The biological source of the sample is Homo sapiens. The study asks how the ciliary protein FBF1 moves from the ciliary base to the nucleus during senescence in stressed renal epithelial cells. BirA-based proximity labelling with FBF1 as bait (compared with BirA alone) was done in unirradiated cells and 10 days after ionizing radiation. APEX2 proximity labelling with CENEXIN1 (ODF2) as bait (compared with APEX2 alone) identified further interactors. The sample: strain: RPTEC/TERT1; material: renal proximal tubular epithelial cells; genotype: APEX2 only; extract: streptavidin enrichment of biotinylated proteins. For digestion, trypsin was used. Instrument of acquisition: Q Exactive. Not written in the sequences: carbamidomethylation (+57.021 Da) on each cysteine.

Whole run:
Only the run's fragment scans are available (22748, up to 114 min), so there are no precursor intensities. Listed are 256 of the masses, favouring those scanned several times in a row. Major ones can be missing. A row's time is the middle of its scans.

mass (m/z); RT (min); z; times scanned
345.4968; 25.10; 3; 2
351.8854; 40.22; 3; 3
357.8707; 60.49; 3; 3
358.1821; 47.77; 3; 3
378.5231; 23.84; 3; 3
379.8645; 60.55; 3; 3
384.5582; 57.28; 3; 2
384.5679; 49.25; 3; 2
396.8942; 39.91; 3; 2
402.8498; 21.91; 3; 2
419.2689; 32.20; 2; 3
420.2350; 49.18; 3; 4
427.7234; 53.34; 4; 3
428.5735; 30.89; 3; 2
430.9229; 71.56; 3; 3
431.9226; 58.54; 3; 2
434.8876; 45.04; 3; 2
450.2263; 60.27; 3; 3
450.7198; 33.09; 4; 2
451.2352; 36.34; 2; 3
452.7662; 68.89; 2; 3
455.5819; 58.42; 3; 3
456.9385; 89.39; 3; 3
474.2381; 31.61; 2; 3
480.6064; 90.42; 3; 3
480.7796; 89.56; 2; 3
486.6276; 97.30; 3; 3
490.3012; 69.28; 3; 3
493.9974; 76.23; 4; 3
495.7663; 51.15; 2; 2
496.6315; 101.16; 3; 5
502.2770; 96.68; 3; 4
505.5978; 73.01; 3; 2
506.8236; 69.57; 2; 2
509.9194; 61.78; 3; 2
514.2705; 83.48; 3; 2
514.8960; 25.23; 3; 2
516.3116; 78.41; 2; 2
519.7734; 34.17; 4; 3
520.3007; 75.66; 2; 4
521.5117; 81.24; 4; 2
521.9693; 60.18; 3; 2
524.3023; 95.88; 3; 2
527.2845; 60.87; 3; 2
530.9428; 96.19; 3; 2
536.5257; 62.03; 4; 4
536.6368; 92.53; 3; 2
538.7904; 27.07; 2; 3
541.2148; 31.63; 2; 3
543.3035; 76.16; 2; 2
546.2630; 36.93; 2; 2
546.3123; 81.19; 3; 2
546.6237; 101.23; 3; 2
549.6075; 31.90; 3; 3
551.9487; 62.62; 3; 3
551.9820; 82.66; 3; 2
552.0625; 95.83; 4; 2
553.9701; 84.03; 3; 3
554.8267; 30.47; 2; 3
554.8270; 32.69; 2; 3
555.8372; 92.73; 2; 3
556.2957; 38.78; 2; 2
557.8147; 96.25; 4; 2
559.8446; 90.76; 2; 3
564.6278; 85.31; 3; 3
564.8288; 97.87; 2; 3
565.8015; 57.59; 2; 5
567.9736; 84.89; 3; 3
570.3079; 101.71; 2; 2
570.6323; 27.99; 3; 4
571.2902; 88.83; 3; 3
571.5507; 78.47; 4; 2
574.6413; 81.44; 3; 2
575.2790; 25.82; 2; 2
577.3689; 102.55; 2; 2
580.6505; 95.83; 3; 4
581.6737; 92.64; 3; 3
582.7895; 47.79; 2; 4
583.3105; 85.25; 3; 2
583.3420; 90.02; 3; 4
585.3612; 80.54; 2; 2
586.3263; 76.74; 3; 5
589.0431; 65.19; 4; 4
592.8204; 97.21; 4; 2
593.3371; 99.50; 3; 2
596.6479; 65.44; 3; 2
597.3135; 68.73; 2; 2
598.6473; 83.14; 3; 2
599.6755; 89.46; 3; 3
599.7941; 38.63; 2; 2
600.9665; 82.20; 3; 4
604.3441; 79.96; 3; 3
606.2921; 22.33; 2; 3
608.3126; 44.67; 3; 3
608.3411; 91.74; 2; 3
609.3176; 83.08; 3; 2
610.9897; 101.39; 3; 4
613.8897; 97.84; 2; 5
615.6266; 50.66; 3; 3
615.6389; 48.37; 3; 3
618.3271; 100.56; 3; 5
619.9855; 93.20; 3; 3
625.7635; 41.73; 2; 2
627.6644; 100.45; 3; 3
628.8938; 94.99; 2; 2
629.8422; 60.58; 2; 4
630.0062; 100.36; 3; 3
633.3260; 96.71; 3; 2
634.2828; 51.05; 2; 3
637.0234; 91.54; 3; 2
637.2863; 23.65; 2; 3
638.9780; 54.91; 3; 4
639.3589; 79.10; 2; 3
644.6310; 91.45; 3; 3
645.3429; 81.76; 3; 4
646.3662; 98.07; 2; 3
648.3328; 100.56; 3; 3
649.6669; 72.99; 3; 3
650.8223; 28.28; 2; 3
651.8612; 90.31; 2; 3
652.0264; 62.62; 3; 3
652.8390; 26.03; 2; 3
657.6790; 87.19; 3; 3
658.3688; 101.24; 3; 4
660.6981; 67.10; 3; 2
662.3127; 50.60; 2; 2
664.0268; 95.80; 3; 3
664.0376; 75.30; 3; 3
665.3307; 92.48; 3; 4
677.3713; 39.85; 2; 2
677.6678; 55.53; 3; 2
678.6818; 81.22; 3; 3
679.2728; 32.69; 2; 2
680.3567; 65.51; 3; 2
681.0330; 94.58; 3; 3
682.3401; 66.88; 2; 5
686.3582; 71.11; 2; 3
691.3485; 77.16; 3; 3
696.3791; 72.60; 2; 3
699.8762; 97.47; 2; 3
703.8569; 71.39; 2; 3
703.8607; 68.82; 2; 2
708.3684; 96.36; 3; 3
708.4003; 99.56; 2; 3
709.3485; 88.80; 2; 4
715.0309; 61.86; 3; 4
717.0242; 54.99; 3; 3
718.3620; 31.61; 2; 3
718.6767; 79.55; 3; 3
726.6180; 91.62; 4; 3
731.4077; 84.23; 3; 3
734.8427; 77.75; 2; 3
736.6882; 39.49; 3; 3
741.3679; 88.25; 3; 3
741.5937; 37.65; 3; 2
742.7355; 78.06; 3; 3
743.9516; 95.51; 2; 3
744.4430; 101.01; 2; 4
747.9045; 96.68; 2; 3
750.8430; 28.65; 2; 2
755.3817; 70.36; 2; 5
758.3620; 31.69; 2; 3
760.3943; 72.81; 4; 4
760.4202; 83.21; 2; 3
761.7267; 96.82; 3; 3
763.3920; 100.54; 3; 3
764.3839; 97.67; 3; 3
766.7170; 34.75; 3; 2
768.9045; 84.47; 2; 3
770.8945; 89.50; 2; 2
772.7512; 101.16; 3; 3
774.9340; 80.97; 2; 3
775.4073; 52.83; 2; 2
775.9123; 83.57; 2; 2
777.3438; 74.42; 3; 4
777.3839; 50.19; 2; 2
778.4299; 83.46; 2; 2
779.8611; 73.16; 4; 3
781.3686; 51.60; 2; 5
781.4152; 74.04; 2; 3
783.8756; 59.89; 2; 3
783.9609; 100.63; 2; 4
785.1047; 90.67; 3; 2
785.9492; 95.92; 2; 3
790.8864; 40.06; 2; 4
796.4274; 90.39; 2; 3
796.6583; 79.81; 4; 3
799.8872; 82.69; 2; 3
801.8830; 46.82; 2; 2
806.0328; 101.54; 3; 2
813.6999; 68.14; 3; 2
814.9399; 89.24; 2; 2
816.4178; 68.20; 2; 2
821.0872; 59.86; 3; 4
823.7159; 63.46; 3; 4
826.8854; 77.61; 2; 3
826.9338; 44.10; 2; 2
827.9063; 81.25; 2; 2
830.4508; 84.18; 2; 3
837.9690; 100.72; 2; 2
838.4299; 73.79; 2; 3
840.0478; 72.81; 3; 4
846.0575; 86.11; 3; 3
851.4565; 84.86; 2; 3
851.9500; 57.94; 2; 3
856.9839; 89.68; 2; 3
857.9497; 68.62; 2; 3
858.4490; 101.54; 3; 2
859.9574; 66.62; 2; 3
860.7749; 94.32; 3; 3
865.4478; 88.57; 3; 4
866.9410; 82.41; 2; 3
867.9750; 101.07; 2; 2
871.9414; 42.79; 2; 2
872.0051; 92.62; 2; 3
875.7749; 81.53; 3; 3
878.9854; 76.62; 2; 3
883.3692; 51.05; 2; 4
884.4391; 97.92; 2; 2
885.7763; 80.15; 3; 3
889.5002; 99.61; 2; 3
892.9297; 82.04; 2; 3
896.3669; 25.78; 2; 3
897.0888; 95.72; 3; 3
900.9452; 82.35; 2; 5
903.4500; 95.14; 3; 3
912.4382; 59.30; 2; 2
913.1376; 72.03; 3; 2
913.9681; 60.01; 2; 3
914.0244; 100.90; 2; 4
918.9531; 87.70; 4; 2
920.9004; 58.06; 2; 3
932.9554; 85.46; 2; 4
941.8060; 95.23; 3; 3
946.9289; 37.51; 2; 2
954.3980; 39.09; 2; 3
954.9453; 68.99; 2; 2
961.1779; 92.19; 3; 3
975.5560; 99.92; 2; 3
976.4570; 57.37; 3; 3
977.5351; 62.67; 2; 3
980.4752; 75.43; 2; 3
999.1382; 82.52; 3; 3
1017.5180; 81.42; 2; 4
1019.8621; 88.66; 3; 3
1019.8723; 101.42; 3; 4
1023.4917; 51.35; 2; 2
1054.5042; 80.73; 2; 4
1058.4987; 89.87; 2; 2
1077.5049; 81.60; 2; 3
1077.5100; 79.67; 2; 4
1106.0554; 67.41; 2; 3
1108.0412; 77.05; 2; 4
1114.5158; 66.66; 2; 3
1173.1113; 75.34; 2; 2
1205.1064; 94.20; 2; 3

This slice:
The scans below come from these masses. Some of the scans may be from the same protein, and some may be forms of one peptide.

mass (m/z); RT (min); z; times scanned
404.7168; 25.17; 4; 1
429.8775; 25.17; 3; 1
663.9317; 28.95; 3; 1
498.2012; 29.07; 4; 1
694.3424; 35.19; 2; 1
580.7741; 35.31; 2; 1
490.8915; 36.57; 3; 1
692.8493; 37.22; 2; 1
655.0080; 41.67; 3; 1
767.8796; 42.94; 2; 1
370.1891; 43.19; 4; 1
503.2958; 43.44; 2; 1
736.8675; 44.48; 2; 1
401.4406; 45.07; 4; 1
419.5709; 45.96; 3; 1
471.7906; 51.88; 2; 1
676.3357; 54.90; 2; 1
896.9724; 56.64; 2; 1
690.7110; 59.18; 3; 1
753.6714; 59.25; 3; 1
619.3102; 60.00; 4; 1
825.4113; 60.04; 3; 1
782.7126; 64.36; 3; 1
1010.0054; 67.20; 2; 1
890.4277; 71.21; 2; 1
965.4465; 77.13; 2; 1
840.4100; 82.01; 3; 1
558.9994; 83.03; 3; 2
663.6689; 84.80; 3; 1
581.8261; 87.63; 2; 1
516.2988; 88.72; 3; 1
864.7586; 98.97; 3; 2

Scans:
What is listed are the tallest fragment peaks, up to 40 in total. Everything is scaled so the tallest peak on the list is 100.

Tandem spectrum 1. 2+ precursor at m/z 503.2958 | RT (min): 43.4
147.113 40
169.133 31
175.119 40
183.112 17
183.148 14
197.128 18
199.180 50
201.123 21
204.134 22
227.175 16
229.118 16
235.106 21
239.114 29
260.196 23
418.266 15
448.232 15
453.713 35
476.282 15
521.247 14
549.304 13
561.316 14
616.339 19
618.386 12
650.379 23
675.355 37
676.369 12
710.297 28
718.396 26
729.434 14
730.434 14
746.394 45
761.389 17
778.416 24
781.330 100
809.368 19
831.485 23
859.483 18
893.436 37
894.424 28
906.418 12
Marked peaks:
147.113  y1
260.196  y2
448.232  b4
561.316  b5
675.355  b6
746.394  b7
859.483  b8
718.396  a7
831.485  a8
Candidate peptides:
1. RGAYLNALK, firm, 99%

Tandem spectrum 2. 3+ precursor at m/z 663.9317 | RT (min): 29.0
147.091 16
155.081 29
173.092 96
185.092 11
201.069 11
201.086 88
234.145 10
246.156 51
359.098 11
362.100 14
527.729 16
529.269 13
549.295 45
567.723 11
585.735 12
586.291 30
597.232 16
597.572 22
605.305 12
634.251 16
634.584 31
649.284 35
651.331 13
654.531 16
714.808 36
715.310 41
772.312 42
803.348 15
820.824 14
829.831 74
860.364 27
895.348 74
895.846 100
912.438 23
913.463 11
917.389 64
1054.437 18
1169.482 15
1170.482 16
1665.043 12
Marked peaks:
246.156  y2
529.269  y5
586.291  y6
803.348  y8
860.364  y9
917.389  y10
1054.437  y11
527.729  y11(2+)
1169.482  y12
649.284  y13(2+)
714.808  y14(2+)
772.312  y15(2+)
829.831  y16(2+)
895.348  y17(2+)
201.086  b2
820.824  y16-H2O(2+)
173.092  a2
155.081  int(GP)
362.100  int(MDD)
715.310  y14(2+) M+1
895.846  y17(2+) M+1
1170.482  y12 M+1
Candidate peptides:
1. AEMDDMKDHGGGCGGPEAR, firm, 99%

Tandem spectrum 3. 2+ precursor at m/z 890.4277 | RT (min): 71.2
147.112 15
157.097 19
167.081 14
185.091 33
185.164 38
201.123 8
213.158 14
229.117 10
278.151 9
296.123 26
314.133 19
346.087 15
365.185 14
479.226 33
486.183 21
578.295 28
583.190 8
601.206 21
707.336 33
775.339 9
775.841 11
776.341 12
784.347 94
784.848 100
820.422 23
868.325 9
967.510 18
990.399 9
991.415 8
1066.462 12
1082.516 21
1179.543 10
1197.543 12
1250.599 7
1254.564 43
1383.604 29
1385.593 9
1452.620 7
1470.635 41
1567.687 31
Marked peaks:
147.112  y1
278.151  y2
365.185  y3
479.226  y4
578.295  y5
707.336  y6
820.422  y7
1082.516  y9
1197.543  y10
1254.564  y11
1383.604  y12
1470.635  y13
1567.687  y14
784.347  y14(2+)
213.158  b2
1452.620  y13-H2O
775.339  y14-H2O(2+)
775.841  y14-NH3(2+)
185.164  a2
157.097  int(PS-CO)
167.081  int(PS-H2O)
185.091  int(PS)
201.123  int(EV-CO)
229.117  int(EV)
296.123  int(PSE-H2O)
314.133  int(PSE)
486.183  int(PSEGD)
601.206  int(PSEGDD)
776.341  y14-NH3(2+) M+1
784.848  y14(2+) M+1
Candidate peptides:
1. VLPSEGDDFLEVNSMK, firm, 99%

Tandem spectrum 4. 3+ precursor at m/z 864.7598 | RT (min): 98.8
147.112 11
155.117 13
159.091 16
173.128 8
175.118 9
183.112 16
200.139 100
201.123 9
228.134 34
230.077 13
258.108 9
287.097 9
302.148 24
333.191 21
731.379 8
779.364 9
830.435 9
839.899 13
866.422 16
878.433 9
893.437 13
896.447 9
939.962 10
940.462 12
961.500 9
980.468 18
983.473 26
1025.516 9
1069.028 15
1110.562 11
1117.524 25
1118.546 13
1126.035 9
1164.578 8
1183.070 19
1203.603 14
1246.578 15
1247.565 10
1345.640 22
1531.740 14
Marked peaks:
147.112  y1
333.191  y2
893.437  y8
980.468  y9
1117.524  y10
1246.578  y11
1345.640  y12
1531.740  y14
839.899  y15(2+)
896.447  y16(2+)
939.962  y17(2+)
983.473  y18(2+)
1126.035  y21(2+)
1183.070  y22(2+)
228.134  b2
731.379  y6-H2O
200.139  a2
173.128  int(LS-CO)
183.112  int(LS-H2O)
201.123  int(LS)
230.077  int(ND)
287.097  int(NDG)
159.091  imm. W
940.462  y17(2+) M+1
Candidate peptides:
1. NINDGLSSLFSVVEHSGSTESVWK, firm, 99%

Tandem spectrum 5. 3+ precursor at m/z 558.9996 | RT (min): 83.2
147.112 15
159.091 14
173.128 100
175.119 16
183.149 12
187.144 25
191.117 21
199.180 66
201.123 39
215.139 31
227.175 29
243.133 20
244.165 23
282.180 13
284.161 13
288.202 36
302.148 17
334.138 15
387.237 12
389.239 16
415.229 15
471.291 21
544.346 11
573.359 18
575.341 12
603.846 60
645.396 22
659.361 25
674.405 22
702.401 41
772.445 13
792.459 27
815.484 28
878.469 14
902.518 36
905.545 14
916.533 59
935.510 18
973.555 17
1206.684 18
Marked peaks:
147.112  y1
244.165  y2
544.346  y5
645.396  y6
792.459  y7
905.545  y8
1206.684  y11
603.846  y11(2+)
227.175  b2
659.361  y12-H2O(2+)
772.445  y14-H2O(2+)
199.180  a2
302.148  int(PGF)
Candidate peptides:
1. IIIEPGFLFTTAKPK, firm, 99%

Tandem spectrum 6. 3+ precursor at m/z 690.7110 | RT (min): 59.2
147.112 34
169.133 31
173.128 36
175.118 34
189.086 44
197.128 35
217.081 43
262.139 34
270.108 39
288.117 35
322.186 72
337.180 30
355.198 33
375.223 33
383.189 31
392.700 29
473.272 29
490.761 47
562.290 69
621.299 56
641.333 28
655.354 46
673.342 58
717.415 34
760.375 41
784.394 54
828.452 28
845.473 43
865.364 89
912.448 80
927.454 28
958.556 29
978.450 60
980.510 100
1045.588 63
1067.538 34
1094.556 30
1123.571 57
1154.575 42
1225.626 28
Marked peaks:
147.112  y1
262.139  y2
375.223  y3
717.415  y6
845.473  y7
958.556  y8
1045.588  y9
655.354  b5
784.394  b6
392.700  b6(2+)
912.448  b7
828.452  y7-NH3
1094.556  b9-H2O
Candidate peptides:
1. IREQQEQLSLQQTIIDK, firm, 99%

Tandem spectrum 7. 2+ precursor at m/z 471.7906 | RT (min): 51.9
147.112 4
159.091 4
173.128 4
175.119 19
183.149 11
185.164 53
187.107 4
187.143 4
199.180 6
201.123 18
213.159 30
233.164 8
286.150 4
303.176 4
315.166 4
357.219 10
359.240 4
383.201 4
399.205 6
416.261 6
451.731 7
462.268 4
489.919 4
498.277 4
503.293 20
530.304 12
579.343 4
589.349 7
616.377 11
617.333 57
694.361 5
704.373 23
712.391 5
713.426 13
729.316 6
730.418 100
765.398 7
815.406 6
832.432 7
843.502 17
Marked peaks:
175.119  y1
303.176  y2
416.261  y3
530.304  y4
617.333  y5
730.418  y6
843.502  y7
213.159  b2
286.150  y2-NH3
185.164  a2
173.128  int(LS-CO)
201.123  int(LS)
315.166  int(LSN)
Candidate peptides:
1. VLLSNLQR, firm, 99%

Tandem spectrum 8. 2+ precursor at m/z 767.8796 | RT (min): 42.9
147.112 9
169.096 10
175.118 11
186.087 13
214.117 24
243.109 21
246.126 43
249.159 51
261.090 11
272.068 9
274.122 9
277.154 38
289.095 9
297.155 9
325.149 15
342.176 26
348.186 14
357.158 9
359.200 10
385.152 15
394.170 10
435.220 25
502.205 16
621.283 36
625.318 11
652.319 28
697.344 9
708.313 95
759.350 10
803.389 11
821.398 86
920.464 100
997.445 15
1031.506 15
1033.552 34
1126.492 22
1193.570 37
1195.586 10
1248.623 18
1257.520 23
Marked peaks:
147.112  y1
348.186  y4
435.220  y5
621.283  y7
708.313  y8
821.398  y9
920.464  y10
1033.552  y11
1193.570  y12
214.117  b2
342.176  b3
502.205  b4
803.389  y9-H2O
652.319  y13-H2O(2+)
325.149  b3-NH3
243.109  int(NQ)
246.126  int(CI-CO)
274.122  int(CI)
289.095  int(QC)
Candidate peptides:
1. VNQCIVISGESGSGK, firm, 99%

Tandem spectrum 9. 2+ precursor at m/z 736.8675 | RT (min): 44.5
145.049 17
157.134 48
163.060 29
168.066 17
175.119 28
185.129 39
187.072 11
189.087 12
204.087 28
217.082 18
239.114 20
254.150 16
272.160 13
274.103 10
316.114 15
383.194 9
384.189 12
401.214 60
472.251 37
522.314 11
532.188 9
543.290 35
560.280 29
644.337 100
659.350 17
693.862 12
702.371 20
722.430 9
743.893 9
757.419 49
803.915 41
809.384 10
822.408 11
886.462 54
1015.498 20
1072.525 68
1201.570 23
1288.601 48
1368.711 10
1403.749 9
Marked peaks:
175.119  y1
401.214  y3
472.251  y4
543.290  y5
644.337  y6
757.419  y7
886.462  y8
1015.498  y9
1201.570  y11
1288.601  y12
185.129  b2
272.160  b3
1072.525  b11
384.189  y3-NH3
254.150  b3-H2O
383.194  b4-H2O
157.134  a2
187.072  int(EG)
189.087  int(SE-CO)
217.082  int(SE)
274.103  int(SEG)
316.114  int(EGE)
Candidate peptides:
1. ALSEGEEITAAPER, firm, 99%

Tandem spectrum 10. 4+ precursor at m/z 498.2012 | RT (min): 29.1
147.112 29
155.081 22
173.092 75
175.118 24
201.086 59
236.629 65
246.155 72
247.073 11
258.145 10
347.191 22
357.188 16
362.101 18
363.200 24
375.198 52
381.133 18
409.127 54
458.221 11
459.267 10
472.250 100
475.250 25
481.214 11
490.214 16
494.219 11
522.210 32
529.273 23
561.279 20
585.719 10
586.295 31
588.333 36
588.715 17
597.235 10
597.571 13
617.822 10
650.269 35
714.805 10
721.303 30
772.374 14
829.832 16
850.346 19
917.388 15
The same neutral mass as scan 2, at another charge and at about the same time. Recurring here: that scan's b2, y2, y5, y6, y10, y14(2+) and y16(2+).
Marked peaks:
175.118  y1
246.155  y2
375.198  y3
472.250  y4
236.629  y4(2+)
529.273  y5
586.295  y6
917.388  y10
714.805  y14(2+)
829.832  y16(2+)
597.235  y17(3+)
201.086  b2
357.188  y3-H2O
173.092  a2
155.081  int(GP)
247.073  int(MD)
362.101  int(MDD)
597.571  y17(3+) M+1
Candidate peptides:
1. AEMDDMKDHGGGCGGPEAR, firm, 99%

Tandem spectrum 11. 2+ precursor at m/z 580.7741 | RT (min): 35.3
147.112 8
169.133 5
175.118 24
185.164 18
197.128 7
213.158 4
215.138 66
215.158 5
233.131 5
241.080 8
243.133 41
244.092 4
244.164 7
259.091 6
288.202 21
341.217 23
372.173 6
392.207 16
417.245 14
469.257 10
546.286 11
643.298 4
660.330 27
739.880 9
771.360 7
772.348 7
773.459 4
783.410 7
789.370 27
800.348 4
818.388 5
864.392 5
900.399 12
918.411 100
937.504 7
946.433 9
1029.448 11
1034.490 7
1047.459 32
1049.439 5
Marked peaks:
175.118  y1
288.202  y2
417.245  y3
546.286  y4
660.330  y5
789.370  y6
918.411  y7
1047.459  y8
243.133  b2
372.173  b3
643.298  y5-NH3
771.360  y6-H2O
772.348  y6-NH3
900.399  y7-H2O
1029.448  y8-H2O
215.138  a2
241.080  int(EE-H2O)
244.092  int(EN)
259.091  int(EE)
Candidate peptides:
1. LEEENEELR, firm, 99%

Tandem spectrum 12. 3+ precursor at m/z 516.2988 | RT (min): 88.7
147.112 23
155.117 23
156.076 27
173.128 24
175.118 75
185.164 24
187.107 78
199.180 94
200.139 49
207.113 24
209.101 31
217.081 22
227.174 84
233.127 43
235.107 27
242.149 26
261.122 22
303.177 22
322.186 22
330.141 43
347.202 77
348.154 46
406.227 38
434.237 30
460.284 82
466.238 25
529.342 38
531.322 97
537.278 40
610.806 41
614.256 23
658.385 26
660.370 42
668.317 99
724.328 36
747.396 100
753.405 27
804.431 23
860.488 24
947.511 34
Marked peaks:
175.118  y1
347.202  y3
460.284  y4
531.322  y5
660.370  y6
747.396  y7
947.511  y9
227.174  b2
199.180  a2
217.081  int(SE)
233.127  int(PY-CO)
261.122  int(PY)
330.141  int(PYS-H2O)
348.154  int(PYS)
Candidate peptides:
1. LILPYSLSEAITAR, firm, 99%

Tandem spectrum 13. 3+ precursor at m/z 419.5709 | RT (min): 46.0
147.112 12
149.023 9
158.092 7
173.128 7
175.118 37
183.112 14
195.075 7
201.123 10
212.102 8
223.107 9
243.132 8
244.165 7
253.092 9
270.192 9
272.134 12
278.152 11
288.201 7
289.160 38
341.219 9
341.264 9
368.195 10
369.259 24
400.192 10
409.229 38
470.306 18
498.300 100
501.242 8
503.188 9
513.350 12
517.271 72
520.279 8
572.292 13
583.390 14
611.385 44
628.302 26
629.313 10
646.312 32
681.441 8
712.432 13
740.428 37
Marked peaks:
175.118  y1
289.160  y2
517.271  y4
646.312  y5
270.192  b2
369.259  b3
498.300  b4
611.385  b5
740.428  b6
158.092  y1-NH3
272.134  y2-NH3
400.192  y3-H2O
628.302  y5-H2O
341.264  a3
470.306  a4
583.390  a5
712.432  a6
243.132  int(EL)
Candidate peptides:
1. RIVELEVENR, firm, 99%

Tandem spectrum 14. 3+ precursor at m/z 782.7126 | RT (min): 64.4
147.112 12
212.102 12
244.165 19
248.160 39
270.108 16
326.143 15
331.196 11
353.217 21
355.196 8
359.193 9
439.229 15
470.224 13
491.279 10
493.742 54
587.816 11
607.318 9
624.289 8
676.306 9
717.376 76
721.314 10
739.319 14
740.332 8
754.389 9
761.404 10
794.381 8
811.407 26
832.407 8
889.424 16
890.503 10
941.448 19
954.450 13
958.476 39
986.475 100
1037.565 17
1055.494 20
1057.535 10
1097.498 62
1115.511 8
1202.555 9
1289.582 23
Marked peaks:
147.112  y1
248.160  y2
491.279  y4
717.376  y6
359.193  y6(2+)
832.407  y7
889.424  y8
986.475  y9
493.742  y9(2+)
1115.511  y10
1202.555  y11
1289.582  y12
954.450  y18(2+)
439.229  b4
607.318  b6
754.389  b7
811.407  b8
958.476  b9
1057.535  b10
1097.498  y10-H2O
794.381  b8-NH3
941.448  b9-NH3
212.102  int(PN)
270.108  int(PGD)
326.143  int(PNN)
355.196  int(PEK)
470.224  int(DPEK)
Candidate peptides:
1. LPNNPAFGFVSSEPGDPEKDTK, firm, 98%

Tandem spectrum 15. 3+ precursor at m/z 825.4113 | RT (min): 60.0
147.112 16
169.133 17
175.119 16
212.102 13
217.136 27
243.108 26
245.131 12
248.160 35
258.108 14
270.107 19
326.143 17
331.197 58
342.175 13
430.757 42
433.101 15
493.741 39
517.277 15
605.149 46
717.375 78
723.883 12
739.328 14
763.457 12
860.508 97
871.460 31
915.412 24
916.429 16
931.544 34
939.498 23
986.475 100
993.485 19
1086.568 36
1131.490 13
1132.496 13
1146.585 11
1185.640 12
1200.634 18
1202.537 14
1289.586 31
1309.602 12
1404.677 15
Compared with scan 14, this peptide measures about 128.10 Da heavier. Shared peaks include scan 14's y1, y2, y6, y9, y9(2+) and y12. Moved by the same mass: that scan's b8 to 939.498 (b9 here), b9 to 1086.568 (b10 here), b10 to 1185.640 (b11 here).
Marked peaks:
147.112  y1
248.160  y2
717.375  y6
986.475  y9
493.741  y9(2+)
1289.586  y12
939.498  b9
1086.568  b10
1185.640  b11
270.107  int(PGD)
326.143  int(PNN)
Candidate peptides:
1. KLPNNPAFGFVSSEPGDPEKDTK, good, 90%

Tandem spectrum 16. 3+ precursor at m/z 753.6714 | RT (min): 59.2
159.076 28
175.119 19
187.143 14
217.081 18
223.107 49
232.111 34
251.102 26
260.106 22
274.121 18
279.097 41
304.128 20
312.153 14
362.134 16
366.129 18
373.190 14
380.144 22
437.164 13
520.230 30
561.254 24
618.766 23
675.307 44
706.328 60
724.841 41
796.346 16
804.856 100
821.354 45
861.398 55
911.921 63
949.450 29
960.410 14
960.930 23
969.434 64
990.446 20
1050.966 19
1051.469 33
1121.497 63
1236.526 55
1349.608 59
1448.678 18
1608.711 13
Marked peaks:
175.119  y1
520.230  y4
706.328  y6
821.354  y7
949.450  y8
1121.497  y10
561.254  y10(2+)
1236.526  y11
618.766  y11(2+)
1349.608  y12
675.307  y12(2+)
1448.678  y13
724.841  y13(2+)
1608.711  y14
804.856  y14(2+)
861.398  y15(2+)
911.921  y16(2+)
969.434  y17(2+)
1050.966  y18(2+)
159.076  b2
437.164  b4
796.346  y14-NH3(2+)
960.930  y17-NH3(2+)
304.128  b3-H2O
217.081  int(DT)
223.107  int(SY-CO)
232.111  int(CV-CO)
251.102  int(SY)
260.106  int(CV)
274.121  int(LC)
279.097  int(YD)
362.134  int(YDT-H2O)
366.129  int(SYD)
373.190  int(LCV)
380.144  int(YDT)
1051.469  y18(2+) M+1
Candidate peptides:
1. ASYDTLCVLDGDKDSVNCAR, firm, 99%

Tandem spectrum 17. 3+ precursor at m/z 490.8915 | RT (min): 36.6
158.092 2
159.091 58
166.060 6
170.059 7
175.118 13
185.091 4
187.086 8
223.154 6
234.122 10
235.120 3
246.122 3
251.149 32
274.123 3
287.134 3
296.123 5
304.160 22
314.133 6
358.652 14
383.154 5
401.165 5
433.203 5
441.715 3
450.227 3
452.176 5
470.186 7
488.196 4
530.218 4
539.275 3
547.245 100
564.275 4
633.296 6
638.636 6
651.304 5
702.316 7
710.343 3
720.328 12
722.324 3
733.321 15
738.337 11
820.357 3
Marked peaks:
175.118  y1
304.160  y2
433.203  y3
547.245  y5
274.123  y5(2+)
733.321  y6
820.357  y7
251.149  b2
564.275  b5
651.304  b6
738.337  b7
158.092  y1-NH3
287.134  y2-NH3
530.218  y5-NH3
358.652  y6-NH3(2+)
633.296  b6-H2O
720.328  b7-H2O
223.154  a2
710.343  a7
185.091  int(PS)
235.120  int(HP)
296.123  int(PSE-H2O)
314.133  int(PSE)
401.165  int(PSES)
488.196  int(PSESS)
159.091  imm. W
Candidate peptides:
1. LHPSESSWGGEER, firm, 99%

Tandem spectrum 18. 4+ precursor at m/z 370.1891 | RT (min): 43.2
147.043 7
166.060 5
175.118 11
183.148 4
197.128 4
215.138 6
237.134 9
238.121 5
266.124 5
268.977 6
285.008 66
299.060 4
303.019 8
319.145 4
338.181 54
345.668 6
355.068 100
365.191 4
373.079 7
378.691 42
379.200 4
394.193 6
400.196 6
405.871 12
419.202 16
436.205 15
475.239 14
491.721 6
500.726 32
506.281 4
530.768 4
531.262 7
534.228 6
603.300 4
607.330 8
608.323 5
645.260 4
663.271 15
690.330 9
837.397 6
Marked peaks:
175.118  y1
338.181  y2
475.239  y3
238.121  y3(2+)
603.300  y4
690.330  y5
345.668  y5(2+)
837.397  y6
419.202  y6(2+)
405.871  y9(3+)
400.196  b3
530.768  y8-H2O(2+)
531.262  y8-NH3(2+)
365.191  int(VHQ)
Candidate peptides:
1. YVHQLFSQHYR, firm, 99%

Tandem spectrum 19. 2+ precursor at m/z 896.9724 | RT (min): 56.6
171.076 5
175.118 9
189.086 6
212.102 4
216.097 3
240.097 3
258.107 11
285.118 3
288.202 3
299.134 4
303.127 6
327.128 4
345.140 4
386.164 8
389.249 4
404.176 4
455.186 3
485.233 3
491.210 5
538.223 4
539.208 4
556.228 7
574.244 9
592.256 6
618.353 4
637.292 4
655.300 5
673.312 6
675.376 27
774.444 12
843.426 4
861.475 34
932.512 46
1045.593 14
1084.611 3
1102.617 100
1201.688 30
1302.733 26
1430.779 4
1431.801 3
Marked peaks:
175.118  y1
288.202  y2
389.249  y3
618.353  y5
675.376  y6
774.444  y7
861.475  y8
932.512  y9
1045.593  y10
1102.617  y11
1201.688  y12
1302.733  y13
1430.779  y14
189.086  b2
491.210  b5
592.256  b6
1084.611  y11-H2O
171.076  b2-H2O
258.107  b3-H2O
345.140  b4-H2O
574.244  b6-H2O
673.312  b7-H2O
216.097  int(SQ)
285.118  int(SSQ-H2O)
303.127  int(SSQ)
404.176  int(TSSQ)
Candidate peptides:
1. STSSQTVGLASVGTQTIR, firm, 99%

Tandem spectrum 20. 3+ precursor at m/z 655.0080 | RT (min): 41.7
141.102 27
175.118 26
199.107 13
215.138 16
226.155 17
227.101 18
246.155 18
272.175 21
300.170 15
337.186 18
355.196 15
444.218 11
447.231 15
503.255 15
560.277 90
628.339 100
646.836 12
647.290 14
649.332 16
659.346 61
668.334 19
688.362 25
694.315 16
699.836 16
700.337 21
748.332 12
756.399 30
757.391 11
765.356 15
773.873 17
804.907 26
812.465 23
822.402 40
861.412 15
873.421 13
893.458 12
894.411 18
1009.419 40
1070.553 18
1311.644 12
Marked peaks:
175.118  y1
246.155  y2
628.339  y6
756.399  y7
893.458  y8
447.231  y8(2+)
1311.644  y12
699.836  y13(2+)
804.907  y15(2+)
226.155  b2
355.196  b3
1070.553  b10
668.334  b12(2+)
337.186  b3-H2O
649.332  precursor-NH3(3+)
199.107  int(PE-CO)
227.101  int(PE)
700.337  y13(2+) M+1
Candidate peptides:
1. KPEPLSPASYHQPEGVAR, firm, 98%

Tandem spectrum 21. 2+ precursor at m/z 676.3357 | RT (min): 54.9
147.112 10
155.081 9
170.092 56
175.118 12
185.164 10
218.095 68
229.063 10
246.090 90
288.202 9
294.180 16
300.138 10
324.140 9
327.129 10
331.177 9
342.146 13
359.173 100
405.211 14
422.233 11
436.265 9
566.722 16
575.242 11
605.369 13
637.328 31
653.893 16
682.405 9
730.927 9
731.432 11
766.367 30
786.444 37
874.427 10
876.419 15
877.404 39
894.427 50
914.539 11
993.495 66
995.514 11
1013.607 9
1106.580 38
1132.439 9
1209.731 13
Marked peaks:
147.112  y1
294.180  y2
637.328  y5
766.367  y6
894.427  y7
993.495  y8
1106.580  y9
246.090  b2
359.173  b3
405.211  y3-NH3
876.419  y7-H2O
877.404  y7-NH3
229.063  b2-NH3
342.146  b3-NH3
218.095  a2
331.177  a3
Candidate peptides:
1. NMLVQESQQFK, firm, 99%
Likely co-fragmented peptide: HWNHPDSEELPGPPVVKPQSVTVR (4+), giving y1 175.118, b4 575.242, y7 786.444, y8 914.539, y9 1013.607, b9 1132.439, y11 1209.731

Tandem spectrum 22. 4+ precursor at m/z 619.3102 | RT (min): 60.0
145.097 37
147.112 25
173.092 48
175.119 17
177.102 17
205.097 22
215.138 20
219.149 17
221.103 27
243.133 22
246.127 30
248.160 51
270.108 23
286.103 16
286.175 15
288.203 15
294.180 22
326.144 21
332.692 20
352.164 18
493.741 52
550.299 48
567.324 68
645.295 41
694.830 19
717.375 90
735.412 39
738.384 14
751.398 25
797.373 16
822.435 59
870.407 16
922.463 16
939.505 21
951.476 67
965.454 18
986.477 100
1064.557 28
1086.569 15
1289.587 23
Same neutral mass as scan 15, in a different charge state and at about the same time. Shared peaks include that scan's b9, b10, y1, y2, y6, y9, y9(2+) and y12.
Marked peaks:
147.112  y1
248.160  y2
717.375  y6
986.477  y9
493.741  y9(2+)
1289.587  y12
645.295  y12(2+)
694.830  y13(2+)
870.407  y16(2+)
567.324  b5
332.692  b6(2+)
735.412  b7
939.505  b9
1086.569  b10
173.092  y3-H2O(2+)
550.299  b5-NH3
177.102  int(FG-CO)
205.097  int(FG)
270.108  int(PGD)
326.144  int(PNN)
352.164  int(FGF)
Candidate peptides:
1. KLPNNPAFGFVSSEPGDPEKDTK, good, 90%

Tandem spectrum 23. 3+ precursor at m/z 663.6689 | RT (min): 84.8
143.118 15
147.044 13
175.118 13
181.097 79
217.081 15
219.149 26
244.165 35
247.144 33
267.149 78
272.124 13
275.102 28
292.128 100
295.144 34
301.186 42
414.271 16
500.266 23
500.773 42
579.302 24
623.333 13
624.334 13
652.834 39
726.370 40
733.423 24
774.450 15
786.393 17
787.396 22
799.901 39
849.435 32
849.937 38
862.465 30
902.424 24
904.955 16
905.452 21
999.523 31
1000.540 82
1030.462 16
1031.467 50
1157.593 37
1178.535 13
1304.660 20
Marked peaks:
244.165  y2
301.186  y3
414.271  y4
733.423  y7
862.465  y8
999.523  y9
500.266  y9(2+)
1157.593  y11
579.302  y11(2+)
1304.660  y12
652.834  y12(2+)
726.370  y13(2+)
799.901  y14(2+)
849.435  y15(2+)
292.128  b2
904.955  y16-NH3(2+)
275.102  b2-NH3
219.149  int(VF-CO)
247.144  int(VF)
267.149  int(FF-CO)
295.144  int(FF)
849.937  y15(2+) M+1
905.452  y16-NH3(2+) M+1
Candidate peptides:
1. YQVFFFGTHETAFLGPK, firm, 99%

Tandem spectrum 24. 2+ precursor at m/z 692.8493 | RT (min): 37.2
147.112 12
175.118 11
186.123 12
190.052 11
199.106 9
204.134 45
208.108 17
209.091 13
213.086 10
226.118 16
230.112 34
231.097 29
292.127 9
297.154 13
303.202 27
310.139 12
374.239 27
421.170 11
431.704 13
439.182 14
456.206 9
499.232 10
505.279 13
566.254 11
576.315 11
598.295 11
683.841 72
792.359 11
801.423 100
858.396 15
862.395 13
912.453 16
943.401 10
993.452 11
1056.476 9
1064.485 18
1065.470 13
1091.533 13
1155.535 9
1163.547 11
Marked peaks:
147.112  y1
204.134  y2
303.202  y3
374.239  y4
505.279  y5
576.315  y6
801.423  y8
226.118  b2
456.206  b4
186.123  y2-H2O
912.453  y9-NH3
208.108  b2-H2O
209.091  b2-NH3
310.139  b3-NH3
439.182  b4-NH3
566.254  b5-H2O
862.395  b8-H2O
1064.485  b10-H2O
1065.470  b10-NH3
1163.547  b11-H2O
683.841  precursor-H2O(2+)
199.106  int(PT)
213.086  int(TE-H2O)
231.097  int(TE)
297.154  int(PQA)
499.232  int(PQAMA)
598.295  int(PQAMAV)
Candidate peptides:
1. QPTEQPQAMAVGK, firm, 99%

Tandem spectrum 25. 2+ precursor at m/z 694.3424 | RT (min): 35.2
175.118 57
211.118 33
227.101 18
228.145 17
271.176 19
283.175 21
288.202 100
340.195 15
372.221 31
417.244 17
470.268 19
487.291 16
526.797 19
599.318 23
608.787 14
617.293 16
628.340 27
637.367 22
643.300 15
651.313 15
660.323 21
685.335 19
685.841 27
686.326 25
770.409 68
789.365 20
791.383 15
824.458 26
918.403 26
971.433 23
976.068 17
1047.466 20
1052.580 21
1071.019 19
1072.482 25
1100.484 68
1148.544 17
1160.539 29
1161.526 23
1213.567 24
Against scan 11, the neutral mass is about 227.14 Da heavier. Recurring here: scan 11's y1, y2, y3, y5, y6, y7 and y8. Moved by the same mass: that scan's b2 to 470.268 (b4 here), b3 to 599.318 (b5 here).
Marked peaks:
175.118  y1
288.202  y2
417.244  y3
660.323  y5
789.365  y6
918.403  y7
1047.466  y8
1160.539  y9
228.145  b2
470.268  b4
599.318  b5
971.433  b8
1100.484  b9
1213.567  b10
271.176  y2-NH3
643.300  y5-NH3
211.118  b2-NH3
1072.482  a9
685.335  precursor-H2O(2+)
685.841  precursor-NH3(2+)
Candidate peptides:
1. ARLEEENEELR, firm, 99%

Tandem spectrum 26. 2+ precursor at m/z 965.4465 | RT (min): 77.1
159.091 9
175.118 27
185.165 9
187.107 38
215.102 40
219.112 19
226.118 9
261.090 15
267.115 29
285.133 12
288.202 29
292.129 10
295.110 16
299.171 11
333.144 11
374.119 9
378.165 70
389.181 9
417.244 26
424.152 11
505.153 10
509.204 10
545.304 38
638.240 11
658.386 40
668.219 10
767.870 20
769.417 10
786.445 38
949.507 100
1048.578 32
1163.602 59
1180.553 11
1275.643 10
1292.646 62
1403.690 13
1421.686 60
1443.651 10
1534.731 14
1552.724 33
Marked peaks:
175.118  y1
288.202  y2
417.244  y3
545.304  y4
658.386  y5
786.445  y6
949.507  y7
1048.578  y8
1163.602  y9
1292.646  y10
1421.686  y11
1552.724  y12
215.102  b2
378.165  b3
509.204  b4
769.417  y6-NH3
187.107  a2
261.090  int(ME)
267.115  int(YM-CO)
292.129  int(YQ)
295.110  int(YM)
374.119  int(EED)
424.152  int(YME)
Candidate peptides:
1. DVYMEEDVYQLQELR, firm, 99%

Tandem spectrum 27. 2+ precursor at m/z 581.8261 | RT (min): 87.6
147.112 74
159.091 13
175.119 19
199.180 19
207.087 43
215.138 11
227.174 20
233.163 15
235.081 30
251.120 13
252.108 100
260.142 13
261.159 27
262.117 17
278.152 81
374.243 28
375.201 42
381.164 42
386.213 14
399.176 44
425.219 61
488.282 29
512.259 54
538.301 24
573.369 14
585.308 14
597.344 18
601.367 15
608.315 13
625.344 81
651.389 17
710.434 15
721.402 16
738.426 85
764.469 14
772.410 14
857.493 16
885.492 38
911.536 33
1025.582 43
Marked peaks:
147.112  y1
278.152  y2
425.219  y3
538.301  y4
651.389  y5
764.469  y6
911.536  y7
1025.582  y8
252.108  b2
399.176  b3
512.259  b4
625.344  b5
738.426  b6
885.492  b7
260.142  y2-H2O
235.081  b2-NH3
381.164  b3-H2O
608.315  b5-NH3
721.402  b6-NH3
597.344  a5
710.434  a6
857.493  a7
199.180  int(LL-CO)
227.174  int(LL)
233.163  int(FL-CO)
261.159  int(FL)
262.117  int(NF)
374.243  int(FLL)
375.201  int(NFL)
488.282  int(NFLL)
Candidate peptides:
1. HNFLLLFMK, firm, 99%

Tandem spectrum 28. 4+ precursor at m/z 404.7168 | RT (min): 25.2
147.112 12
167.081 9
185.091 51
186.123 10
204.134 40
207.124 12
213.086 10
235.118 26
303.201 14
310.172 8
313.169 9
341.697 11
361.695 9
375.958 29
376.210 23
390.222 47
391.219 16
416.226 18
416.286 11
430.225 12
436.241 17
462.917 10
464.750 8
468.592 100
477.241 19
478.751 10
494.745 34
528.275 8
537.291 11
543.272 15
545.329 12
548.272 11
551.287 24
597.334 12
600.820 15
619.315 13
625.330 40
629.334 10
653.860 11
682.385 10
Marked peaks:
147.112  y1
204.134  y2
303.201  y3
416.286  y4
545.329  y5
682.385  y6
341.697  y6(2+)
390.222  y7(2+)
653.860  y11(2+)
436.241  y11(3+)
468.592  y12(3+)
375.958  y13(4+)
213.086  b2
186.123  y2-H2O
185.091  a2
207.124  int(PH-CO)
235.118  int(PH)
391.219  int(PHR)
477.241  int(PHEL)
528.275  int(HRPH)
625.330  int(PHRPH)
376.210  y13(4+) M+1
Candidate peptides:
1. DPPHRPHPHELVGK, firm, 99%

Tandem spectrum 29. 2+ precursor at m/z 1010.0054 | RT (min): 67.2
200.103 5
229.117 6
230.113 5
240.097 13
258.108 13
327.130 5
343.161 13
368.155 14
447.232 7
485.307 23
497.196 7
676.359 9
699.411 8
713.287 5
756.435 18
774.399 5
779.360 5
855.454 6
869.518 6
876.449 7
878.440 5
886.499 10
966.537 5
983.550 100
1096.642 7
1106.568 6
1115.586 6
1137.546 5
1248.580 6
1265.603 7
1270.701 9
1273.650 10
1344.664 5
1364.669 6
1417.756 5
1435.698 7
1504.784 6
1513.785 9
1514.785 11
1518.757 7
Marked peaks:
676.359  y7
886.499  y9
983.550  y10
1096.642  y11
1270.701  y13
1417.756  y14
1504.784  y15
258.108  b2
966.537  y10-NH3
240.097  b2-H2O
368.155  b3-H2O
497.196  b4-H2O
230.113  a2
Candidate peptides:
1. EQQESFSSLPPLGSQGLSK, good, 90%

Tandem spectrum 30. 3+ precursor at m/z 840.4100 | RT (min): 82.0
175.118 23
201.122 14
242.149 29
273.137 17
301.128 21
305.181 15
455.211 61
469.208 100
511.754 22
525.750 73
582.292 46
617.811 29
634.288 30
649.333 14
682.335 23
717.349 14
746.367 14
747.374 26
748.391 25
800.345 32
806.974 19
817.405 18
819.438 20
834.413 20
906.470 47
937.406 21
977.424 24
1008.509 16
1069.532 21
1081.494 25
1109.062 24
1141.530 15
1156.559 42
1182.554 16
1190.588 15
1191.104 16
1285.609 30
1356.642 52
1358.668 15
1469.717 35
Marked peaks:
175.118  y1
649.333  y5
748.391  y6
819.438  y7
906.470  y8
1069.532  y9
1156.559  y10
1285.609  y11
1356.642  y12
1469.717  y13
800.345  b6
937.406  b7
469.208  b7(2+)
525.750  b8(2+)
582.292  b9(2+)
617.811  b10(2+)
682.335  b11(2+)
834.413  precursor-H2O(3+)
Candidate peptides:
1. EREEQQHLLAESYSAVMELTR, firm, 99%

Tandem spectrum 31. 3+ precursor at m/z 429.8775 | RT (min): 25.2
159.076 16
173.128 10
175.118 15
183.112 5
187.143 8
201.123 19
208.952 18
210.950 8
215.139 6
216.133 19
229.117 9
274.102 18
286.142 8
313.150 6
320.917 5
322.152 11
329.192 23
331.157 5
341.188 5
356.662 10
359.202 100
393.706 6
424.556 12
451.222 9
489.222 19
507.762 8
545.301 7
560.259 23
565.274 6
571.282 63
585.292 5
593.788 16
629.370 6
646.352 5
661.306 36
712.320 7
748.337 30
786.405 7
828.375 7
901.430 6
Marked peaks:
175.118  y1
359.202  y3
571.282  y5
286.142  y5(2+)
786.405  y7
393.706  y7(2+)
901.430  y8
451.222  y8(2+)
507.762  y9(2+)
565.274  y10(2+)
593.788  y11(2+)
159.076  b2
274.102  b3
341.188  y3-H2O
201.123  int(DL-CO)
216.133  int(SK)
229.117  int(DL)
313.150  int(DSK-H2O)
331.157  int(DSK)
Candidate peptides:
1. TGDLDSKPDPSR, firm, 99%

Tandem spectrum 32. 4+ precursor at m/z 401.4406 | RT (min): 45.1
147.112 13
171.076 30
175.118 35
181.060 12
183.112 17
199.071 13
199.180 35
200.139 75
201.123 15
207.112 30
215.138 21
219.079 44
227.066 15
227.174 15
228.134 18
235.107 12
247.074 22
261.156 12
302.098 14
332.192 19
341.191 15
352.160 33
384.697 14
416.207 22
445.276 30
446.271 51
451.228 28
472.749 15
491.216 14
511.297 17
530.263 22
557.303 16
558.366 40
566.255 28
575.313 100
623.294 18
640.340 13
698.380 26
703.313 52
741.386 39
Marked peaks:
175.118  y1
451.228  y3
566.255  y4
703.313  y5
352.160  y5(2+)
235.107  y5(3+)
416.207  y6(2+)
472.749  y7(2+)
530.263  y8(2+)
623.294  y10(2+)
215.138  a2
302.098  int(EDG)
Candidate peptides:
1. IEDGEDLKHDFER, firm, 99%

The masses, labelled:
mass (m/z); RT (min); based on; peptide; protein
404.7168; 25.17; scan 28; DPPHRPHPHELVGK; RELA
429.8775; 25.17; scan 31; TGDLDSKPDPSR; MTCL2
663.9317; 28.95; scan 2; AEMDDMKDHGGGCGGPEAR; MTCL2
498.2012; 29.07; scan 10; AEMDDMKDHGGGCGGPEAR; MTCL2
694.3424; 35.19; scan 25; ARLEEENEELR; MTCL2
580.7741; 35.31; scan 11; LEEENEELR; MTCL2
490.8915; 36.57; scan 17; LHPSESSWGGEER; MTCL2
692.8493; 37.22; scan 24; QPTEQPQAMAVGK; MYO9B
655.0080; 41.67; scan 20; KPEPLSPASYHQPEGVAR; MTCL2
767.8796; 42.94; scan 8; VNQCIVISGESGSGK; MYO9B
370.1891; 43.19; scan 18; YVHQLFSQHYR; RAB32
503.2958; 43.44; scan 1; RGAYLNALK; USP9X (or a close relative)
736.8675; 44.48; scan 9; ALSEGEEITAAPER; CFAP410
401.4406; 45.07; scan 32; IEDGEDLKHDFER; MYO9B
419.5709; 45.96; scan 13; RIVELEVENR; MTCL2
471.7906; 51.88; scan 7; VLLSNLQR; MTCL2
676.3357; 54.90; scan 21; NMLVQESQQFK; MTCL2
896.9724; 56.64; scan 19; STSSQTVGLASVGTQTIR; MTCL2
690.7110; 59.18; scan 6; IREQQEQLSLQQTIIDK; TANK
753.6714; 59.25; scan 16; ASYDTLCVLDGDKDSVNCAR; USP9X
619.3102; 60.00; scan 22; KLPNNPAFGFVSSEPGDPEKDTK; MTCL2
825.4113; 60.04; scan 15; KLPNNPAFGFVSSEPGDPEKDTK; MTCL2
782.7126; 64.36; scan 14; LPNNPAFGFVSSEPGDPEKDTK; MTCL2
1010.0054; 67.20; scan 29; EQQESFSSLPPLGSQGLSK; MTCL2
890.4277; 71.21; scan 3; VLPSEGDDFLEVNSMK; MTCL2
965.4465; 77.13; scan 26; DVYMEEDVYQLQELR; MTCL2
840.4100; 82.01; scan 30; EREEQQHLLAESYSAVMELTR; MTCL2
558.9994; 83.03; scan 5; IIIEPGFLFTTAKPK; MTCL2
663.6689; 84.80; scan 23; YQVFFFGTHETAFLGPK; HDGF
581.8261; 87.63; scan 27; HNFLLLFMK; MTCL2
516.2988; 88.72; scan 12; LILPYSLSEAITAR; MYO9B
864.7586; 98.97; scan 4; NINDGLSSLFSVVEHSGSTESVWK; MTCL2

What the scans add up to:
- Scans 1 and 16: 2 peptides of Ubiquitin carboxyl-terminal hydrolase 9X (USP9X, Q93008). These scans cover residues 825-844 and 1145-1153 of its 2554 residues. 1 of the peptides could also come from a close relative.
- Scans 2, 3, 4, 5, 7, 10, 11, 13, 14, 15, 17, 19, 20, 21, 22, 25, 26, 27, 29, 30 and 31: 19 peptides of Microtubule cross-linking factor 2 (MTCL2, O94964). These scans cover residues 244-258, 325-335, 463-472, 476-494, 596-603, 741-759, 792-803, 896-915, 928-943, 1053-1073, 1190-1212, 1274-1288, 1367-1384, 1487-1510, 1553-1570 and 1643-1655 of its 1661 residues.
- Scans 8, 12, 24 and 32: 4 peptides of Unconventional myosin-IXb (MYO9B, Q13459). These scans cover residues 231-245, 371-383, 465-478 and 1217-1229 of its 2157 residues.